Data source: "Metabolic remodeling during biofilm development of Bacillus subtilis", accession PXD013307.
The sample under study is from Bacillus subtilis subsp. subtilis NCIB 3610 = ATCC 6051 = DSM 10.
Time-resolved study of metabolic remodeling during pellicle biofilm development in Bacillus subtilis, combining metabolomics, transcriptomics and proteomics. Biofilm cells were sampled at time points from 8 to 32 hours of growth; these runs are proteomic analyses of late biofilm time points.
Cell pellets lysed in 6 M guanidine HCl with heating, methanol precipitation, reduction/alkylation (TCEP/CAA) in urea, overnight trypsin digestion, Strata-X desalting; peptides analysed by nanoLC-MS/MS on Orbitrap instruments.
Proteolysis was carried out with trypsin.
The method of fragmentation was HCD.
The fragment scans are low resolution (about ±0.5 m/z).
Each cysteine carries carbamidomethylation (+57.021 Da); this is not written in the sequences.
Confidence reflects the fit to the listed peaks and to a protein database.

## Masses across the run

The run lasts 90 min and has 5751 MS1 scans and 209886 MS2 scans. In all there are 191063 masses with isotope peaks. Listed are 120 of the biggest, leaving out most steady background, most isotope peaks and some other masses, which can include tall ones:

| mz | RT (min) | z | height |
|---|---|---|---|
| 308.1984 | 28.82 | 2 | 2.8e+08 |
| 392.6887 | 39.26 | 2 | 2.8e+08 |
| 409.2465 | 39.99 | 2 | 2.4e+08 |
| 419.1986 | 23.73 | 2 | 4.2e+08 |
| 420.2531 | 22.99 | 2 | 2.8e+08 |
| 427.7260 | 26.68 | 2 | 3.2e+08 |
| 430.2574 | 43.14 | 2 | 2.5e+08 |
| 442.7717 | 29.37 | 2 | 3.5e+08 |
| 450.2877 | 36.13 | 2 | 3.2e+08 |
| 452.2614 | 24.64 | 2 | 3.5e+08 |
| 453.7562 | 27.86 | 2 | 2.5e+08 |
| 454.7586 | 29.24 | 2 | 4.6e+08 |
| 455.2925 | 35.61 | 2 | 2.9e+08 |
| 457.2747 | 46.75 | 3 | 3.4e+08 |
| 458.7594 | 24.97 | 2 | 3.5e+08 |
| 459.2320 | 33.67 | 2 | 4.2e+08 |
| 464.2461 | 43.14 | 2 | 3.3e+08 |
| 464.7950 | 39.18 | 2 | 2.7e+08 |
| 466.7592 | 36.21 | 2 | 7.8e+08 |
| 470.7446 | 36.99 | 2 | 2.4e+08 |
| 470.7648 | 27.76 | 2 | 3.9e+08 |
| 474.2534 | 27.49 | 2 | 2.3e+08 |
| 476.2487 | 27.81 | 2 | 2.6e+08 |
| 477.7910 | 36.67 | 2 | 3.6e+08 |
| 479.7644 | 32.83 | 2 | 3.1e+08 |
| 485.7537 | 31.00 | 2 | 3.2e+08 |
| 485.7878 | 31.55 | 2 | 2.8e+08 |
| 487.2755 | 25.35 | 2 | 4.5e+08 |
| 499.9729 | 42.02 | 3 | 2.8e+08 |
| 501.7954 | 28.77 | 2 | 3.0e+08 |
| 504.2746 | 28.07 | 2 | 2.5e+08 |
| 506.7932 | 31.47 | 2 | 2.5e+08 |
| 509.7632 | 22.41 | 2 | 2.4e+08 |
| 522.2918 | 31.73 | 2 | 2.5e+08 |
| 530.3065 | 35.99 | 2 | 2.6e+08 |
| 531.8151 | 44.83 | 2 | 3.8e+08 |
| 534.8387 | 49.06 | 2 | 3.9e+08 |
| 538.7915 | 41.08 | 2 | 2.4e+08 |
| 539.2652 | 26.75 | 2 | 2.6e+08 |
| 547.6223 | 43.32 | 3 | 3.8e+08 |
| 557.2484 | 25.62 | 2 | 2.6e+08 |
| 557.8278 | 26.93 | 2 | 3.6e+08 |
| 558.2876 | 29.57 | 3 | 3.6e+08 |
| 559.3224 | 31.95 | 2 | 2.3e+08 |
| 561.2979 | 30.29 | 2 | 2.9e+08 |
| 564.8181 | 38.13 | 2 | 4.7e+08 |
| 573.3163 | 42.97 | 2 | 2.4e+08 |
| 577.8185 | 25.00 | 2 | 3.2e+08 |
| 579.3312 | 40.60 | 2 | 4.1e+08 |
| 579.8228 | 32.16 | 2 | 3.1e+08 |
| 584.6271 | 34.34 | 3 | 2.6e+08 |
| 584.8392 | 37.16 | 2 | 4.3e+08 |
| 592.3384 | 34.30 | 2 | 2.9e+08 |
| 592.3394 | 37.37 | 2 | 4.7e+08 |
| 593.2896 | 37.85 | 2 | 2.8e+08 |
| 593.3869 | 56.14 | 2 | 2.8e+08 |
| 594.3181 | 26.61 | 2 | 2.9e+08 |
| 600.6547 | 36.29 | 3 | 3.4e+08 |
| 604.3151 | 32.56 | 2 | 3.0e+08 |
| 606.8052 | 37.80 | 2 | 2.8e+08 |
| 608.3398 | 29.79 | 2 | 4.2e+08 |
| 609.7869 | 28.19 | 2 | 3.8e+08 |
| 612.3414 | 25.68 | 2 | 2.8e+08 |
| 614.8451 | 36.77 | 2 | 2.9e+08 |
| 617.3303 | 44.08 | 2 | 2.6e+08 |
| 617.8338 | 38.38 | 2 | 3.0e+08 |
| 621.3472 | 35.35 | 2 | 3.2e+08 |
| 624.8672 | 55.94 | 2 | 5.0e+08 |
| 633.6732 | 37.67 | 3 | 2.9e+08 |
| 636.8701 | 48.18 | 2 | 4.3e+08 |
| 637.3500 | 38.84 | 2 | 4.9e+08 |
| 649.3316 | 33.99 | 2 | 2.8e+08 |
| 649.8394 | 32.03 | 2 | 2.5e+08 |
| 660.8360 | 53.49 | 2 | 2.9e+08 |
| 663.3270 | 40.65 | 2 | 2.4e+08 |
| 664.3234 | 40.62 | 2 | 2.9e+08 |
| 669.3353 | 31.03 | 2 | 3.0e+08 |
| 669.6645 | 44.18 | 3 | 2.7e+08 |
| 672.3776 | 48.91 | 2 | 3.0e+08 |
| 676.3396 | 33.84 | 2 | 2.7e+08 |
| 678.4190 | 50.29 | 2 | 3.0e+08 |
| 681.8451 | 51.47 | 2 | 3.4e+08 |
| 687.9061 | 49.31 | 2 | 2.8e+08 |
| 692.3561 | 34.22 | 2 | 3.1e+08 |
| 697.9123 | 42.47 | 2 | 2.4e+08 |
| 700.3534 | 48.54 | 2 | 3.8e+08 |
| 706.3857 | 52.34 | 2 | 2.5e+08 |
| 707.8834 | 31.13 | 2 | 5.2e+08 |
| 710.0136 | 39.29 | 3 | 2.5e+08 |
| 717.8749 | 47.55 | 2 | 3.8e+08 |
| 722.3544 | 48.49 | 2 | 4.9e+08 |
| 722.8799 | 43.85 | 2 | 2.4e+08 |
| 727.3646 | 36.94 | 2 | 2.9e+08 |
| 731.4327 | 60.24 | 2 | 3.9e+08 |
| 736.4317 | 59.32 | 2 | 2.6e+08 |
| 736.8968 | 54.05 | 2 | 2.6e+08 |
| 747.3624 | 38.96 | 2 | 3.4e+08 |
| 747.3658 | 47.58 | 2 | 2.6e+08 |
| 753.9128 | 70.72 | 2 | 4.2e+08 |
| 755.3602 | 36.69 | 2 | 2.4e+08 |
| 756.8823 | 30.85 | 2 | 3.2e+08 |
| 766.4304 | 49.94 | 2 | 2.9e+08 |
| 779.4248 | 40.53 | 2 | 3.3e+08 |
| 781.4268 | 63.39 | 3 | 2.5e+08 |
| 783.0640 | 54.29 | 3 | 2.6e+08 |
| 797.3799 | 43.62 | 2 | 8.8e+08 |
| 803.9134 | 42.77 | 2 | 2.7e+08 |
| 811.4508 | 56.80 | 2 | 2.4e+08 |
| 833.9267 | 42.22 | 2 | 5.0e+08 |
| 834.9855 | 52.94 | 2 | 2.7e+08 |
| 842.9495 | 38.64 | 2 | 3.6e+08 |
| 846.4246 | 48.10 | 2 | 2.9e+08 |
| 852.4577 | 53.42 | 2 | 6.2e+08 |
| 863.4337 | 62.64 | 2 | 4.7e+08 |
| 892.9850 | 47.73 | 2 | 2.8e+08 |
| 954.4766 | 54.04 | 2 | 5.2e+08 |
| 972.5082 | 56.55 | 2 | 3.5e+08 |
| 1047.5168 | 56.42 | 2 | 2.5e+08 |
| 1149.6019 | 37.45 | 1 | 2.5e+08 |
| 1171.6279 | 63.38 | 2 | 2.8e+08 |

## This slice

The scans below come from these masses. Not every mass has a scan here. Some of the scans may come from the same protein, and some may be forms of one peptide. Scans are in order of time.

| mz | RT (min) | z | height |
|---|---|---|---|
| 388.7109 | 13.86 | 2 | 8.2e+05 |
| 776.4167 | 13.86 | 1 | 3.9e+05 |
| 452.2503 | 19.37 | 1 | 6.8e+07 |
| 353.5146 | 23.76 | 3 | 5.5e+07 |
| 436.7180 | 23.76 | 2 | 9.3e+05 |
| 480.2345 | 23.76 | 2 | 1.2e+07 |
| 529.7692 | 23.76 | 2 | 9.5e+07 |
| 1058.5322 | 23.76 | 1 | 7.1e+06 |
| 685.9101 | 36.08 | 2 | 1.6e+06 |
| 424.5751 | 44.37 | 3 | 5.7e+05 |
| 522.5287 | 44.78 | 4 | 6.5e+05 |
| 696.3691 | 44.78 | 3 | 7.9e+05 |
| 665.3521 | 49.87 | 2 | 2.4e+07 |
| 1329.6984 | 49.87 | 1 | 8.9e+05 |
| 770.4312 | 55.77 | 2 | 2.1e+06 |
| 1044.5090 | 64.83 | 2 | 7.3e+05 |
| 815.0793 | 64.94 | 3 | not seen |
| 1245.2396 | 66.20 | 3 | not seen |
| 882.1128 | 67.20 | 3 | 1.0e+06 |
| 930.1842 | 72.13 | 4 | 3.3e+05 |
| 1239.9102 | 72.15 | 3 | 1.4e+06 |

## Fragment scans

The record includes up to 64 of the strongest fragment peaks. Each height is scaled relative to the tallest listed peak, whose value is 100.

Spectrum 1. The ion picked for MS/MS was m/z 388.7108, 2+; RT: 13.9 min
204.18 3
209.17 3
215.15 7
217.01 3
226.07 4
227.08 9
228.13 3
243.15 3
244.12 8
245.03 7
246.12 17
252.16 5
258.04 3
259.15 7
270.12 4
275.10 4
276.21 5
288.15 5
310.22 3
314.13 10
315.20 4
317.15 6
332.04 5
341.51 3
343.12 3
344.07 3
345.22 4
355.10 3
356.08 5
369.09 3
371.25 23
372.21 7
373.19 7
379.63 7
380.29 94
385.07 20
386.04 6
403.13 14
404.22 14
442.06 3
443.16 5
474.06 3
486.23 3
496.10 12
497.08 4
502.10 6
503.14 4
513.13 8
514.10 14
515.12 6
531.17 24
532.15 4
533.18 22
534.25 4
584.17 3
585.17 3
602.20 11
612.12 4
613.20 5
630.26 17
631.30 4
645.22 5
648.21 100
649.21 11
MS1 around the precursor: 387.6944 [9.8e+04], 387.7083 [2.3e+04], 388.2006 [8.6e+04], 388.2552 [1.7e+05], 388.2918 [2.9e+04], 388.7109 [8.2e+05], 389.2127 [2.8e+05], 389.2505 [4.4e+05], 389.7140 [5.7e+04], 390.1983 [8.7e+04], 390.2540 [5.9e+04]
Peaks accounted for: 246.12 [y_2 +VK], 317.15 [y_3 +A], 404.22 [y_4 +S], 533.18 [y_5 +E], 648.21 [y_6 +D], 244.12 [b_2 +KD], 531.17 [b_5 +ESA], 630.26 [b_6 +V], 226.07 [b_2-H2O], 227.08 [b_2-NH3], 355.10 [b_3-H2O], 356.08 [b_3-NH3], 443.16 [b_4-NH3], 513.13 [b_5-H2O], 514.10 [b_5-NH3], 613.20 [b_6-NH3], 345.22 [a_3], 515.12 [b_5-NH3 isotope], 532.15 [b_5 isotope], 534.25 [y_5 isotope], 649.21 [y_6 isotope]
ID: KDESAVK
Reliability: almost certain, 99%

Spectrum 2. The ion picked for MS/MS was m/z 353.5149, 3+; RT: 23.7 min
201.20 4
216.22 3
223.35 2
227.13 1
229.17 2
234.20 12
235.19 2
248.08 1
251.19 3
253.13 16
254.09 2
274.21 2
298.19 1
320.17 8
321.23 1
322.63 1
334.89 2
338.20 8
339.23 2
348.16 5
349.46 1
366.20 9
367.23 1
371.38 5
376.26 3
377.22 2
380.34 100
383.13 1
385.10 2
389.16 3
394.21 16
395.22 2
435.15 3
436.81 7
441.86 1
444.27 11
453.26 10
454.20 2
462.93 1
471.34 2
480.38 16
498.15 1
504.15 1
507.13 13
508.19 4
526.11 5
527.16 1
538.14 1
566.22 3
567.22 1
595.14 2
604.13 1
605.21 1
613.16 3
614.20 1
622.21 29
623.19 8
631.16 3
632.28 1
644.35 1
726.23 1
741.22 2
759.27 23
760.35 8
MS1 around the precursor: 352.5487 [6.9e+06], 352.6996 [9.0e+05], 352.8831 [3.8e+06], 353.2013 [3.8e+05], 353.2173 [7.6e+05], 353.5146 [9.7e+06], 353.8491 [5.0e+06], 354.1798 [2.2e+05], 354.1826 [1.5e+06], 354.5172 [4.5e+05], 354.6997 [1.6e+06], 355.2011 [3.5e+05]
Peaks accounted for: 234.20 [y_2 +SK], 394.21 [y_3 +C], 507.13 [y_4 +I], 622.21 [y_5 +D], 759.27 [y_6 +H], 380.34 [y_6(2+)], 436.81 [y_7(2+) +I], 480.38 [y_8(2+) +S], 395.22 [y_3 isotope], 508.19 [y_4 isotope], 623.19 [y_5 isotope], 760.35 [y_6 isotope]
ID: VSIHDICSK
Reliability: almost certain, 99%

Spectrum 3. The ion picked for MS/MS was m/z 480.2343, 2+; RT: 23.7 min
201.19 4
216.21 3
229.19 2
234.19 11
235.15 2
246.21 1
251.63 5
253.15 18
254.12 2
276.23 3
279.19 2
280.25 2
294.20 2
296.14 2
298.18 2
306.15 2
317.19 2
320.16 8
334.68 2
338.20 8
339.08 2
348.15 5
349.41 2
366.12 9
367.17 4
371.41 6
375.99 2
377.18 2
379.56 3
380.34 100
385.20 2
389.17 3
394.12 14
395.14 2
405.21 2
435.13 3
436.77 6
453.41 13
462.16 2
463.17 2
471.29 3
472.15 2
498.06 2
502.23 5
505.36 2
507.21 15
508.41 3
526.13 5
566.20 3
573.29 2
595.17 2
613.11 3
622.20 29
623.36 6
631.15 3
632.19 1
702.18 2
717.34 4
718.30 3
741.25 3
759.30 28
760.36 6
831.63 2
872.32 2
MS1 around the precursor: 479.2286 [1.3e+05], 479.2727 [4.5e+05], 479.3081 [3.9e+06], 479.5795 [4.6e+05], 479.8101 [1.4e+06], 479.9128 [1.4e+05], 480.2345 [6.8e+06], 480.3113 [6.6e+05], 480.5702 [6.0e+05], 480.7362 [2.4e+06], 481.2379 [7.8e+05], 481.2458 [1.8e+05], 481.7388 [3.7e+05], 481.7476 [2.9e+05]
Relative to scan 2, this peptide measures about 99.07 Da lighter. The two peak together, so the shorter may have broken off the longer in the ion source. The peaks in common include that scan's y_2, y_3, y_4, y_5, y_6, y_6(2+) and y_7(2+).
Peaks accounted for: 234.19 [y_2 +SK], 394.12 [y_3 +C], 507.21 [y_4 +I], 622.20 [y_5 +D], 759.30 [y_6 +H], 380.34 [y_6(2+)], 436.77 [y_7(2+) +I], 201.19 [b_2 +SI], 338.20 [b_3 +H], 453.41 [b_4 +D], 566.20 [b_5 +I], 216.21 [y_2-H2O], 741.25 [y_6-H2O], 320.16 [b_3-H2O], 435.13 [b_4-H2O], 471.29 [parent-H2O(2+)], 395.14 [y_3 isotope], 508.41 [y_4 isotope], 623.36 [y_5 isotope], 760.36 [y_6 isotope]
ID: SIHDICSK
Reliability: almost certain, 99%

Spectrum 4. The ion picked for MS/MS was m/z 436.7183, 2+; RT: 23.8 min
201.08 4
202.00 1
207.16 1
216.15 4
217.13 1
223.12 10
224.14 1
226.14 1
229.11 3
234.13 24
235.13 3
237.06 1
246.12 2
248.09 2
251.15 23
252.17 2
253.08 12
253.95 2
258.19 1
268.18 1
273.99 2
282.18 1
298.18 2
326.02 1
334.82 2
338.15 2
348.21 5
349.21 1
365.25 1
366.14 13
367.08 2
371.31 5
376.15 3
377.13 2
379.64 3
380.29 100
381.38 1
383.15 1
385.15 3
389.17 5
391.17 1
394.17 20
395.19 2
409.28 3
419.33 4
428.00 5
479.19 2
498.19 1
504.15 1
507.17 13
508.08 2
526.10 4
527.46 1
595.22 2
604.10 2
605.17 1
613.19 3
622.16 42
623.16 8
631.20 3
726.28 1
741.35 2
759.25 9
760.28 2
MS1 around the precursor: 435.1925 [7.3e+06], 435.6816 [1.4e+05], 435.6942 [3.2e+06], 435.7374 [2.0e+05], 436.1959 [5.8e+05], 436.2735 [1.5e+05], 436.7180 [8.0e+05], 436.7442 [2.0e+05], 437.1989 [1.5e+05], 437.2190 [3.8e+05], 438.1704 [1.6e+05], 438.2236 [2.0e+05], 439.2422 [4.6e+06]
Against scan 3, this peptide measures about 87.03 Da lighter. The two peak together, so the shorter may have broken off the longer in the ion source. Shared peaks include scan 3's y_2, y_3, y_4, y_5, y_6 and y_6(2+). Moved by the same mass: that scan's b_3 to 251.15 (b_2 here), b_4 to 366.14 (b_3 here).
Peaks accounted for: 234.13 [y_2 +SK], 394.17 [y_3 +C], 507.17 [y_4 +I], 622.16 [y_5 +D], 759.25 [y_6 +H], 380.29 [y_6(2+)], 251.15 [b_2 +IH], 366.14 [b_3 +D], 216.15 [y_2-H2O], 376.15 [y_3-H2O], 348.21 [b_3-H2O], 223.12 [a_2], 367.08 [b_3 isotope], 395.19 [y_3 isotope], 508.08 [y_4 isotope], 623.16 [y_5 isotope], 760.28 [y_6 isotope]
ID: IHDICSK
Reliability: almost certain, 99%

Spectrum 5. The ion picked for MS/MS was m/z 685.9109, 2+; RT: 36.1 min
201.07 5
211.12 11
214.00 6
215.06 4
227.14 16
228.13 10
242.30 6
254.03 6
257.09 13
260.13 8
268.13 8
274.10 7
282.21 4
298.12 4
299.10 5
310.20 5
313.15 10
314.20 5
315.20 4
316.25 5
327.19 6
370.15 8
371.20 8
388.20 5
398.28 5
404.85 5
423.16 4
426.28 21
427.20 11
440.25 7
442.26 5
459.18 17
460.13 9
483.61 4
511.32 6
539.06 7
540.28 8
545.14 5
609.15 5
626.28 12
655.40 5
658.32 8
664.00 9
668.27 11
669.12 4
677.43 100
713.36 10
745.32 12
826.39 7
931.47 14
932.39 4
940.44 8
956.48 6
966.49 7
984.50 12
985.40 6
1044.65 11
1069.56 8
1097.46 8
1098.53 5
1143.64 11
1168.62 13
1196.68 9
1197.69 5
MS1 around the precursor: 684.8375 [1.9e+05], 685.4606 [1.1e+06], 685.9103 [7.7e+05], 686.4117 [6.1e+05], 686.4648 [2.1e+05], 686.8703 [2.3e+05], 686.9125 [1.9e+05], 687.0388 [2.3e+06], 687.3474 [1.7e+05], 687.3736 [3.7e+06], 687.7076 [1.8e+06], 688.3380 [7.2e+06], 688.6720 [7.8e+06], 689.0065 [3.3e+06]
Peaks accounted for: 274.10 [y_2 +VR], 658.32 [y_6], 745.32 [y_7 +S], 931.47 [y_9 +GE], 1044.65 [y_10 +I], 1143.64 [y_11 +V], 228.13 [b_2 +RA], 327.19 [b_3 +V], 440.25 [b_4 +I], 626.28 [b_6 +GE], 713.36 [b_7 +S], 826.39 [b_8 +I], 984.50 [b_10 +GT], 1097.46 [b_11 +I], 1196.68 [b_12 +V], 257.09 [y_2-NH3], 370.15 [y_3-NH3], 211.12 [b_2-NH3], 310.20 [b_3-NH3], 423.16 [b_4-NH3], 966.49 [b_10-H2O], 299.10 [a_3], 956.48 [a_10], 1069.56 [a_11], 932.39 [y_9 isotope], 985.40 [b_10 isotope], 1098.53 [b_11 isotope]
ID: RAVIGESIGTIVR
Reliability: almost certain, 99%

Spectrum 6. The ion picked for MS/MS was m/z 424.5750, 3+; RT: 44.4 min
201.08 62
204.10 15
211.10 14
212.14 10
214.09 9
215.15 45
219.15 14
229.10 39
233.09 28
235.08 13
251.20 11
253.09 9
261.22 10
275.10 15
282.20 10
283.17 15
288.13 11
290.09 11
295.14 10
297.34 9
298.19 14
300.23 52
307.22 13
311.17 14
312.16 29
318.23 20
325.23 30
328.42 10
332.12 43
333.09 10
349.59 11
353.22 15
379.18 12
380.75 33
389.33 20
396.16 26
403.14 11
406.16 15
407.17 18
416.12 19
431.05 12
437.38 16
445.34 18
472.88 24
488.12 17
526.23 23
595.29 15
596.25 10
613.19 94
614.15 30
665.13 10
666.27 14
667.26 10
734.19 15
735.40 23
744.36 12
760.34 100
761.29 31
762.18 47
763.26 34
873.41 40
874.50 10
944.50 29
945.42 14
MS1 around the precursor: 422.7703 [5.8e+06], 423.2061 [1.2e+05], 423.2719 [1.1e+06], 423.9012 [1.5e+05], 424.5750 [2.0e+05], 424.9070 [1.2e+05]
Peaks accounted for: 312.16 [y_2 +HR], 526.23 [y_4 +TI], 613.19 [y_5 +S], 307.22 [y_5(2+)], 760.34 [y_6 +F], 380.75 [y_6(2+)], 873.41 [y_7 +L], 437.38 [y_7(2+)], 944.50 [y_8 +A], 472.88 [y_8(2+)], 215.15 [b_2 +VD], 295.14 [y_2-NH3], 407.17 [y_3-H2O], 300.23 [a_3], 614.15 [y_5 isotope], 761.29 [y_6 isotope], 874.50 [y_7 isotope], 945.42 [y_8 isotope]
ID: VDIALFSTIHR
Reliability: almost certain, 99%

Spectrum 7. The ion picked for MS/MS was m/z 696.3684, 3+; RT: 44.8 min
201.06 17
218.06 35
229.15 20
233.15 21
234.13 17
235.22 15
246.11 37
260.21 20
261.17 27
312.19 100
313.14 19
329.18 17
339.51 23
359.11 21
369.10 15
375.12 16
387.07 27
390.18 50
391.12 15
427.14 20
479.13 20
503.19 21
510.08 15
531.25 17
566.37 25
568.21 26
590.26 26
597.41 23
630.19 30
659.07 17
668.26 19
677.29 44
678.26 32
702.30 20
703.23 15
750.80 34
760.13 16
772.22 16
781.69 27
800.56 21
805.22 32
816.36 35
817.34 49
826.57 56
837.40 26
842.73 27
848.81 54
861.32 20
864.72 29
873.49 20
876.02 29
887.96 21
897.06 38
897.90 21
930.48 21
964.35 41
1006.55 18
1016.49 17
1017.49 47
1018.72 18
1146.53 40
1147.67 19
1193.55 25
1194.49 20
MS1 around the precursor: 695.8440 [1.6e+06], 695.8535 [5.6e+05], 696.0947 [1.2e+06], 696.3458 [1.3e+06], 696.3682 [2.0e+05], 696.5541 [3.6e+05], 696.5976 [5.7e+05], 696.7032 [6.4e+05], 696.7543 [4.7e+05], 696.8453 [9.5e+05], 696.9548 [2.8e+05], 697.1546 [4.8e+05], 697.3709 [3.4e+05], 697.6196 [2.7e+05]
Peaks accounted for: 260.21 [y_2 +LK], 359.11 [y_3 +V], 837.40 [y_7], 531.25 [b_5], 630.19 [b_6 +V], 750.80 [b_13(2+)], 864.72 [b_15(2+) +LD], 503.19 [a_5]
ID: KDESAVKYESLSYLDVLK
Reliability: highly likely, 90%

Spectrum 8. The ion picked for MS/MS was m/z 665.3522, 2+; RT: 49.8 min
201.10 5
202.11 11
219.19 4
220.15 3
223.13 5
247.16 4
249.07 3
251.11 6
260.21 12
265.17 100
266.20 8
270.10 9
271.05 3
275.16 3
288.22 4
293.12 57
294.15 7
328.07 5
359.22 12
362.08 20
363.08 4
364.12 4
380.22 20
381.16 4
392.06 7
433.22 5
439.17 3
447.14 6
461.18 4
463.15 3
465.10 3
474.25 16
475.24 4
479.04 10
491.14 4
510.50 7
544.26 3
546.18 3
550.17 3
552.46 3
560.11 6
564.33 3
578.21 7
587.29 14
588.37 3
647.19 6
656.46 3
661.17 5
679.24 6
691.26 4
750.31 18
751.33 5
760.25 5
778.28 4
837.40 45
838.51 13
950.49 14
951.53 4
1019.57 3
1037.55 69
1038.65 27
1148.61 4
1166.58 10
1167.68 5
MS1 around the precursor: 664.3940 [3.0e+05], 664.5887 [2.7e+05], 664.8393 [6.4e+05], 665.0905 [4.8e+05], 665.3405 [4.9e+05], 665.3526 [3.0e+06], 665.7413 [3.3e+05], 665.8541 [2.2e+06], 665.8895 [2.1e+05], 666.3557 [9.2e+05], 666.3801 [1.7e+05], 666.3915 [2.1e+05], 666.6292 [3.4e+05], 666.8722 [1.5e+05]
Relative to scan 7, the neutral mass is about 757.39 Da lighter. Shared peaks include that scan's y_2, y_3 and y_7.
Peaks accounted for: 260.21 [y_2 +LK], 359.22 [y_3 +V], 474.25 [y_4 +D], 587.29 [y_5 +L], 750.31 [y_6 +Y], 837.40 [y_7 +S], 950.49 [y_8 +L], 1037.55 [y_9 +S], 1166.58 [y_10 +E], 293.12 [b_2 +YE], 380.22 [b_3 +S], 1019.57 [y_9-H2O], 1148.61 [y_10-H2O], 275.16 [b_2-H2O], 362.08 [b_3-H2O], 265.17 [a_2], 465.10 [a_4], 381.16 [b_3 isotope], 588.37 [y_5 isotope], 751.33 [y_6 isotope], 838.51 [y_7 isotope], 951.53 [y_8 isotope], 1038.65 [y_9 isotope], 1167.68 [y_10 isotope]
ID: YESLSYLDVLK
Reliability: almost certain, 99%

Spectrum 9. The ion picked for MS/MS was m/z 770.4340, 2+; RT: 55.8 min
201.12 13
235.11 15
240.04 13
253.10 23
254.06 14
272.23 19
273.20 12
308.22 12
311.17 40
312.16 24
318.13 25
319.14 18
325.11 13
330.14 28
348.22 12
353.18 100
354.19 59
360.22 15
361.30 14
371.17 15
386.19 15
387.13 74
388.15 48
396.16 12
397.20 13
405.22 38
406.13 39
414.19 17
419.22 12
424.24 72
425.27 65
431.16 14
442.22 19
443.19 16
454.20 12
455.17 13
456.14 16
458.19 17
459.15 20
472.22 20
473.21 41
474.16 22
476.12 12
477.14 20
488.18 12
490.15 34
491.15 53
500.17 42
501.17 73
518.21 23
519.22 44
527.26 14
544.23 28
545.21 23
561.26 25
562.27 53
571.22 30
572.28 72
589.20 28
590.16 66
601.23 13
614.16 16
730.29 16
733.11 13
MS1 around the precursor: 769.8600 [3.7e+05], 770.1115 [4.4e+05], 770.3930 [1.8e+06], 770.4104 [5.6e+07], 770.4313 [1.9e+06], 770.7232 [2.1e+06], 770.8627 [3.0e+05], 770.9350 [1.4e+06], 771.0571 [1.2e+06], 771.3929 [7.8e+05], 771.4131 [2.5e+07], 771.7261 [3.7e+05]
Peaks accounted for: 387.13 [y_3 +PDR], 488.18 [y_4 +T], 201.12 [b_2 +IS]
ID: ISIPVIAIGGMTPDR
Reliability: highly likely, 90%

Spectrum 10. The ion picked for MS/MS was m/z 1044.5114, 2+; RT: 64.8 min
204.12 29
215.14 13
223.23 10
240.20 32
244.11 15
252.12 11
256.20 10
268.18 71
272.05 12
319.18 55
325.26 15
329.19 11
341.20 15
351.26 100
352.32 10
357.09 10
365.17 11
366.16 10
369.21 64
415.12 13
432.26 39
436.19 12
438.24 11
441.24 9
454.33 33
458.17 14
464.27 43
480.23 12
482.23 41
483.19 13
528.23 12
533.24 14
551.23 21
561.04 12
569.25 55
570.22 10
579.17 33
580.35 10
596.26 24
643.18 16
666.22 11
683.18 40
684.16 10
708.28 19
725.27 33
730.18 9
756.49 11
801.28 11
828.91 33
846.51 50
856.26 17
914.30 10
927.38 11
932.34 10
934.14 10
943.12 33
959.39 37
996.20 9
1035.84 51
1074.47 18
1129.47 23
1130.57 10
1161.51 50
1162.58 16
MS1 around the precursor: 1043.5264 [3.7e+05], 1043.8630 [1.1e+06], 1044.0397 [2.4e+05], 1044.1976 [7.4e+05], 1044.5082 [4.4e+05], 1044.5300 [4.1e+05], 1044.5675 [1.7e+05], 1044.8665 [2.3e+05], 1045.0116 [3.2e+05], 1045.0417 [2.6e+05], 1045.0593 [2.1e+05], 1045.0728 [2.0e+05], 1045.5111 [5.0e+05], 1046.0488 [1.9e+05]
Peaks accounted for: 204.12 [y_2 +GK], 319.18 [y_3 +D], 432.26 [y_4 +I], 569.25 [y_5 +H], 683.18 [y_6 +N], 846.51 [y_7 +Y], 959.39 [y_8 +I], 1074.47 [y_9 +D], 1161.51 [y_10 +S], 996.20 [y_18(2+)], 268.18 [b_3 +PGI], 369.21 [b_4 +T], 482.23 [b_5 +L], 596.26 [b_6 +N], 725.27 [b_7 +E], 856.26 [b_8 +M], 927.38 [b_9 +A], 1129.47 [b_11 +SD], 828.91 [b_15(2+)], 943.12 [b_17(2+) +ID], 551.23 [y_5-H2O], 464.27 [b_5-H2O], 708.28 [b_7-NH3], 240.20 [a_3], 341.20 [a_4], 1035.84 [parent-H2O(2+)], 483.19 [b_5 isotope], 570.22 [y_5 isotope], 684.16 [y_6 isotope], 1130.57 [b_11 isotope], 1162.58 [y_10 isotope]
ID: PGITLNEMASDIYNHIDGK
Reliability: almost certain, 99%

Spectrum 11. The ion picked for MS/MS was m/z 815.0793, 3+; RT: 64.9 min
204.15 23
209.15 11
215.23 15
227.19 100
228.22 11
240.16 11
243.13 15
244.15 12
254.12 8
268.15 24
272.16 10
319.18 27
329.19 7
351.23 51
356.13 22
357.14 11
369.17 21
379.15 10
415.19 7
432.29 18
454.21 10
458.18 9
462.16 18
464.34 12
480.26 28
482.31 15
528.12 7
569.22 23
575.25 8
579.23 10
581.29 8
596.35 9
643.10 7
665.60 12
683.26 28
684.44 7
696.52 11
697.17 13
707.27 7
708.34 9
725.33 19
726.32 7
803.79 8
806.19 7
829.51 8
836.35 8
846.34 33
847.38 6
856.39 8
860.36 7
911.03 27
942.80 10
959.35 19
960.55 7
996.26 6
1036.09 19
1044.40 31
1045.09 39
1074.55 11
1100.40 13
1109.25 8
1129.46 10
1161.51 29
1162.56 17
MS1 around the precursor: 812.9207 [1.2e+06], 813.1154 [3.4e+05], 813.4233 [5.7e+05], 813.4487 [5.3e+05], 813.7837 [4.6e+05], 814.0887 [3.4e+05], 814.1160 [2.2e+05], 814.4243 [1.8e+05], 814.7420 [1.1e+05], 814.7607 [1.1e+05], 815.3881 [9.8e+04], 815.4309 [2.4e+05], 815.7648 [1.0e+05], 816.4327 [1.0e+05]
Against scan 10, this peptide measures about 355.21 Da heavier. The peaks in common include scan 10's y_4, y_5, y_6, y_7, y_8, y_9, y_10 and y_18(2+).
Peaks accounted for: 204.15 [y_2 +GK], 319.18 [y_3 +D], 432.29 [y_4 +I], 569.22 [y_5 +H], 683.26 [y_6 +N], 846.34 [y_7 +Y], 959.35 [y_8 +I], 480.26 [y_8(2+)], 1074.55 [y_9 +D], 1161.51 [y_10 +S], 581.29 [y_10(2+)], 803.79 [y_14(2+)], 860.36 [y_15(2+) +L], 911.03 [y_16(2+) +T], 996.26 [y_18(2+) +GI], 1044.40 [y_19(2+) +P], 1109.25 [y_20(2+) +E], 227.19 [b_2 +II], 356.13 [b_3 +E], 415.19 [y_4-NH3], 209.15 [b_2-H2O], 684.44 [y_6 isotope], 847.38 [y_7 isotope], 1162.56 [y_10 isotope]
ID: IIEPGITLNEMASDIYNHIDGK
Reliability: almost certain, 99%

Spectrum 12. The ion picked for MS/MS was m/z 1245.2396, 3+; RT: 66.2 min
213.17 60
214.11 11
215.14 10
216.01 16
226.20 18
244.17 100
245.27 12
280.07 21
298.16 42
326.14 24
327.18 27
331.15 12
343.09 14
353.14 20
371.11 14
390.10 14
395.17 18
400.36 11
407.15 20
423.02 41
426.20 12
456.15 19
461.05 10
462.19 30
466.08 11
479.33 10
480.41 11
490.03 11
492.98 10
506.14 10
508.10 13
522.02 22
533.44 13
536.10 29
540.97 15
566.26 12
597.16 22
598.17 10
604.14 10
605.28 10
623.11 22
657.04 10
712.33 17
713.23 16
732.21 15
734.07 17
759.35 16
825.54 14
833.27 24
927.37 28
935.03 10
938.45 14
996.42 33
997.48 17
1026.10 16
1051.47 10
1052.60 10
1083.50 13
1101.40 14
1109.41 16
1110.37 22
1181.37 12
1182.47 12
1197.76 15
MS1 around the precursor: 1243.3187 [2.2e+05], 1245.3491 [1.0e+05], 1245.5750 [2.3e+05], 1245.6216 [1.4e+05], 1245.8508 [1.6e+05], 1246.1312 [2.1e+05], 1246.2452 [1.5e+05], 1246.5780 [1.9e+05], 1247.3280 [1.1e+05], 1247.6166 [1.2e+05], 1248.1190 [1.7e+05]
Peaks accounted for: 331.15 [y_3 +AIK], 597.16 [y_5 +HE], 712.33 [y_6 +D], 825.54 [y_7 +I], 938.45 [y_8 +L], 1051.47 [y_9 +L], 996.42 [y_16(2+)], 1197.76 [y_19(2+) +CLE], 213.17 [b_2 +IV], 327.18 [b_3 +N], 456.15 [b_4 +E], 734.07 [b_6 +YD], 833.27 [b_7 +V], 598.17 [y_5 isotope]
ID: IVNEYDVDYQTCLEDCM[Oxidation]ELFELLIDHEAIK
Reliability: highly likely, 90%

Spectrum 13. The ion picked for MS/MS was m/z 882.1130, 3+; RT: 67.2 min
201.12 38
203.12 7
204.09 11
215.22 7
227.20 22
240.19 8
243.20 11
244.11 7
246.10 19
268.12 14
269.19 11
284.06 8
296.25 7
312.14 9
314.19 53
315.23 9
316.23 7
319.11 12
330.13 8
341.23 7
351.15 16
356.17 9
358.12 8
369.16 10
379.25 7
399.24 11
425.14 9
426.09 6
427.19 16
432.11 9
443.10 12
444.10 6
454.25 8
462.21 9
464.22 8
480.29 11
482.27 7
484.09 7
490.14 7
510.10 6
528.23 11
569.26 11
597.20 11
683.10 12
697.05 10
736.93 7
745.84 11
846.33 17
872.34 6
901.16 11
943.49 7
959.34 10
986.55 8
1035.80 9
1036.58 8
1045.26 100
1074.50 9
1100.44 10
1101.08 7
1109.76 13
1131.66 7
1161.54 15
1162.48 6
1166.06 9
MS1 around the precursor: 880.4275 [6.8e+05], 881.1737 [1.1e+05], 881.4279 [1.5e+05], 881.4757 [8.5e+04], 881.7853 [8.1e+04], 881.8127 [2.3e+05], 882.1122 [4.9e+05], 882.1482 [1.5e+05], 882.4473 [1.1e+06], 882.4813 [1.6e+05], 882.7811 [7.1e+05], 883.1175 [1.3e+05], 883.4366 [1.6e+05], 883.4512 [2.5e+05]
Against scan 11, this peptide measures about 201.10 Da heavier. The peaks in common include scan 11's y_2, y_3, y_4, y_5, y_7, y_8(2+), y_9 and y_10.
Peaks accounted for: 204.09 [y_2 +GK], 319.11 [y_3 +D], 432.11 [y_4 +I], 569.26 [y_5 +H], 846.33 [y_7 +YN], 480.29 [y_8(2+) +I], 1074.50 [y_9 +D], 1161.54 [y_10 +S], 1045.26 [y_19(2+)], 1109.76 [y_20(2+) +E], 1166.06 [y_21(2+) +I], 201.12 [b_2 +SI], 314.19 [b_3 +I], 427.19 [b_4 +I], 1100.44 [y_20-H2O(2+)], 296.25 [b_3-H2O], 399.24 [a_4], 1162.48 [y_10 isotope]
ID: SIIIEPGITLN[Deamidated]EMASDIYNHIDGK
Reliability: highly likely, 85%

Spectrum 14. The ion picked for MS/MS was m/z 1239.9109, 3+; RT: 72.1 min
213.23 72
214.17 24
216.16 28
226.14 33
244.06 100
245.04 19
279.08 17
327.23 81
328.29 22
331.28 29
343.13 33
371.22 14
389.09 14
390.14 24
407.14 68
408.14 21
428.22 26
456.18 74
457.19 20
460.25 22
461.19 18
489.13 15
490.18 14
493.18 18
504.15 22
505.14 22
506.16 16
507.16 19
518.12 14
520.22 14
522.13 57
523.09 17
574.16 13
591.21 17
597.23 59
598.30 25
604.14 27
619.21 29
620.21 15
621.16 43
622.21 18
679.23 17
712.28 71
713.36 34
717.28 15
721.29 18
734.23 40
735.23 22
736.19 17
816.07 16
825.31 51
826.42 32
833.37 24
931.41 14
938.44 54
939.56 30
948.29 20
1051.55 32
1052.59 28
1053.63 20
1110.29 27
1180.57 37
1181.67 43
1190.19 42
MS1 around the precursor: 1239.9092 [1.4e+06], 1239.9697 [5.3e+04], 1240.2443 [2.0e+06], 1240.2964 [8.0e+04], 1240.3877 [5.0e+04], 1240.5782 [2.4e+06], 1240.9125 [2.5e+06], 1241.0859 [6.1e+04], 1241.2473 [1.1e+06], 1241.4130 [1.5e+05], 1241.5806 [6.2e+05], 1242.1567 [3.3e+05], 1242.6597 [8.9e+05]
Compared with scan 12, this peptide measures about 15.99 Da lighter. Recurring here: that scan's b_6, b_7, y_3, y_5, y_6, y_7, y_8 and y_9.
Peaks accounted for: 331.28 [y_3 +AIK], 460.25 [y_4 +E], 597.23 [y_5 +H], 712.28 [y_6 +D], 825.31 [y_7 +I], 938.44 [y_8 +L], 1051.55 [y_9 +L], 1180.57 [y_10 +E], 621.16 [y_15(3+)], 213.23 [b_2 +IV], 327.23 [b_3 +N], 456.18 [b_4 +E], 619.21 [b_5 +Y], 734.23 [b_6 +D], 833.37 [b_7 +V], 948.29 [b_8 +D], 717.28 [b_6-NH3], 428.22 [a_4], 591.21 [a_5 or y_10(2+)], 931.41 [y_15(2+) or b_8-NH3], 457.19 [b_4 isotope], 598.30 [y_5 isotope], 620.21 [b_5 isotope], 713.36 [y_6 isotope], 735.23 [b_6 isotope], 826.42 [y_7 isotope], 939.56 [y_8 isotope]
ID: IVNEYDVDYQTCLEDCMELFELLIDHEAIK
Reliability: almost certain, 99%

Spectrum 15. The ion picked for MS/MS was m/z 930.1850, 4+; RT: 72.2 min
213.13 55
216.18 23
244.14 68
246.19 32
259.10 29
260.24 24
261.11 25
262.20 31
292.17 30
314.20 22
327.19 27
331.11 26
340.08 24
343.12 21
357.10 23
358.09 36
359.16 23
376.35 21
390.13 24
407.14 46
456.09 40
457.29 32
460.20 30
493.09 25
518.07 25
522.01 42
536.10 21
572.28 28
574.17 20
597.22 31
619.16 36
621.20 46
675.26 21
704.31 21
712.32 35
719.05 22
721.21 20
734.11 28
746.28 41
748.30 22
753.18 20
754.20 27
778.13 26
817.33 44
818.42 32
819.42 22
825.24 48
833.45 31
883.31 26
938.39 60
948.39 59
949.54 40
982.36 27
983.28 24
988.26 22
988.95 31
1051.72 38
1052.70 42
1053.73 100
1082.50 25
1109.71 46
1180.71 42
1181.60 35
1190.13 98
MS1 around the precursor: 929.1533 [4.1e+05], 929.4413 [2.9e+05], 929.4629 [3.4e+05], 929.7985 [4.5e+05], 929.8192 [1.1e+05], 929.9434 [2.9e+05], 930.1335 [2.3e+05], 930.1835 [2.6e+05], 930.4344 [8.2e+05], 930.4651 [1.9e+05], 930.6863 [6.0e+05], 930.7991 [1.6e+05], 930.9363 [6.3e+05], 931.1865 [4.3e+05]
The same neutral mass as scan 14, at another charge and at about the same time. Shared peaks include that scan's y_4, y_5, y_6, y_7, y_8, y_9, y_10 and y_15(3+).
Peaks accounted for: 331.11 [y_3 +AIK], 460.20 [y_4 +E], 597.22 [y_5 +H], 712.32 [y_6 +D], 825.24 [y_7 +I], 938.39 [y_8 +L], 1051.72 [y_9 +L], 1180.71 [y_10 +E], 721.21 [y_12(2+) +LF], 621.20 [y_15(3+) +CME], 988.95 [y_16(2+) +D], 1109.71 [y_18(2+) +LE], 213.13 [b_2 +IV], 327.19 [b_3 +N], 456.09 [b_4 +E], 619.16 [b_5 +Y], 833.45 [b_7 +DV], 948.39 [b_8 +D], 314.20 [y_3-NH3], 734.11 [b_6 or y_18-H2O(3+)], 949.54 [b_8 isotope], 1181.60 [y_10 isotope]
ID: IVNEYDVDYQTCLEDCMELFELLIDHEAIK
Reliability: almost certain, 99%

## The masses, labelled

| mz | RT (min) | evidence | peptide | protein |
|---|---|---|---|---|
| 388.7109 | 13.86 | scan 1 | KDESAVK | pyrH |
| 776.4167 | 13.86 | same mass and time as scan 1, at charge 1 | KDESAVK | pyrH |
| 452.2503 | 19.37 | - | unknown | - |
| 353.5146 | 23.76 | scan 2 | VSIHDICSK | yxbA |
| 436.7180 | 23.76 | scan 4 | IHDICSK | yxbA |
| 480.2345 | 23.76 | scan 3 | SIHDICSK | yxbA |
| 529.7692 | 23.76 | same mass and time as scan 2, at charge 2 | VSIHDICSK | yxbA |
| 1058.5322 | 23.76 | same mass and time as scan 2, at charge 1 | VSIHDICSK | yxbA |
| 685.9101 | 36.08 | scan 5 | RAVIGESIGTIVR | pyrH |
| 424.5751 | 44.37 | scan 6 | VDIALFSTIHR | tenI |
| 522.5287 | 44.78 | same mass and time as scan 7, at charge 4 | KDESAVKYESLSYLDVLK | pyrH |
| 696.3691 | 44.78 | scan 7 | KDESAVKYESLSYLDVLK | pyrH |
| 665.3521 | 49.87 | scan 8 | YESLSYLDVLK | pyrH |
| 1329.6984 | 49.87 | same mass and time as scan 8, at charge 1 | YESLSYLDVLK | pyrH |
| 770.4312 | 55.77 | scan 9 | ISIPVIAIGGMTPDR | tenI |
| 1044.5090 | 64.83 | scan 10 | PGITLNEMASDIYNHIDGK | yxbA |
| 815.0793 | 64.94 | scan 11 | IIEPGITLNEMASDIYNHIDGK | yxbA |
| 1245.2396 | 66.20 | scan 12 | IVNEYDVDYQTCLEDCM[Oxidation]ELFELLIDHEAIK | yxbA |
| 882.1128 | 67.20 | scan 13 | SIIIEPGITLN[Deamidated]EMASDIYNHIDGK | yxbA |
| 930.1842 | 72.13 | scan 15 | IVNEYDVDYQTCLEDCMELFELLIDHEAIK | yxbA |
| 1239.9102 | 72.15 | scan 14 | IVNEYDVDYQTCLEDCMELFELLIDHEAIK | yxbA |

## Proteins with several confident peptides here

- Scans 1, 5, 7 and 8: 4 peptides of Uridylate kinase (pyrH, O31749). These scans cover residues 175-192 and 226-238 of its 240 residues.
- Scans 2, 3, 4, 10, 11, 12, 13, 14 and 15: 7 peptides of Uncharacterized protein YxbA (yxbA, P46325). These scans cover residues 22-84 of its 89 residues.
- Scans 6 and 9: 2 peptides of Thiazole tautomerase (tenI, P25053). These scans cover residues 65-75 and 147-161 of its 205 residues.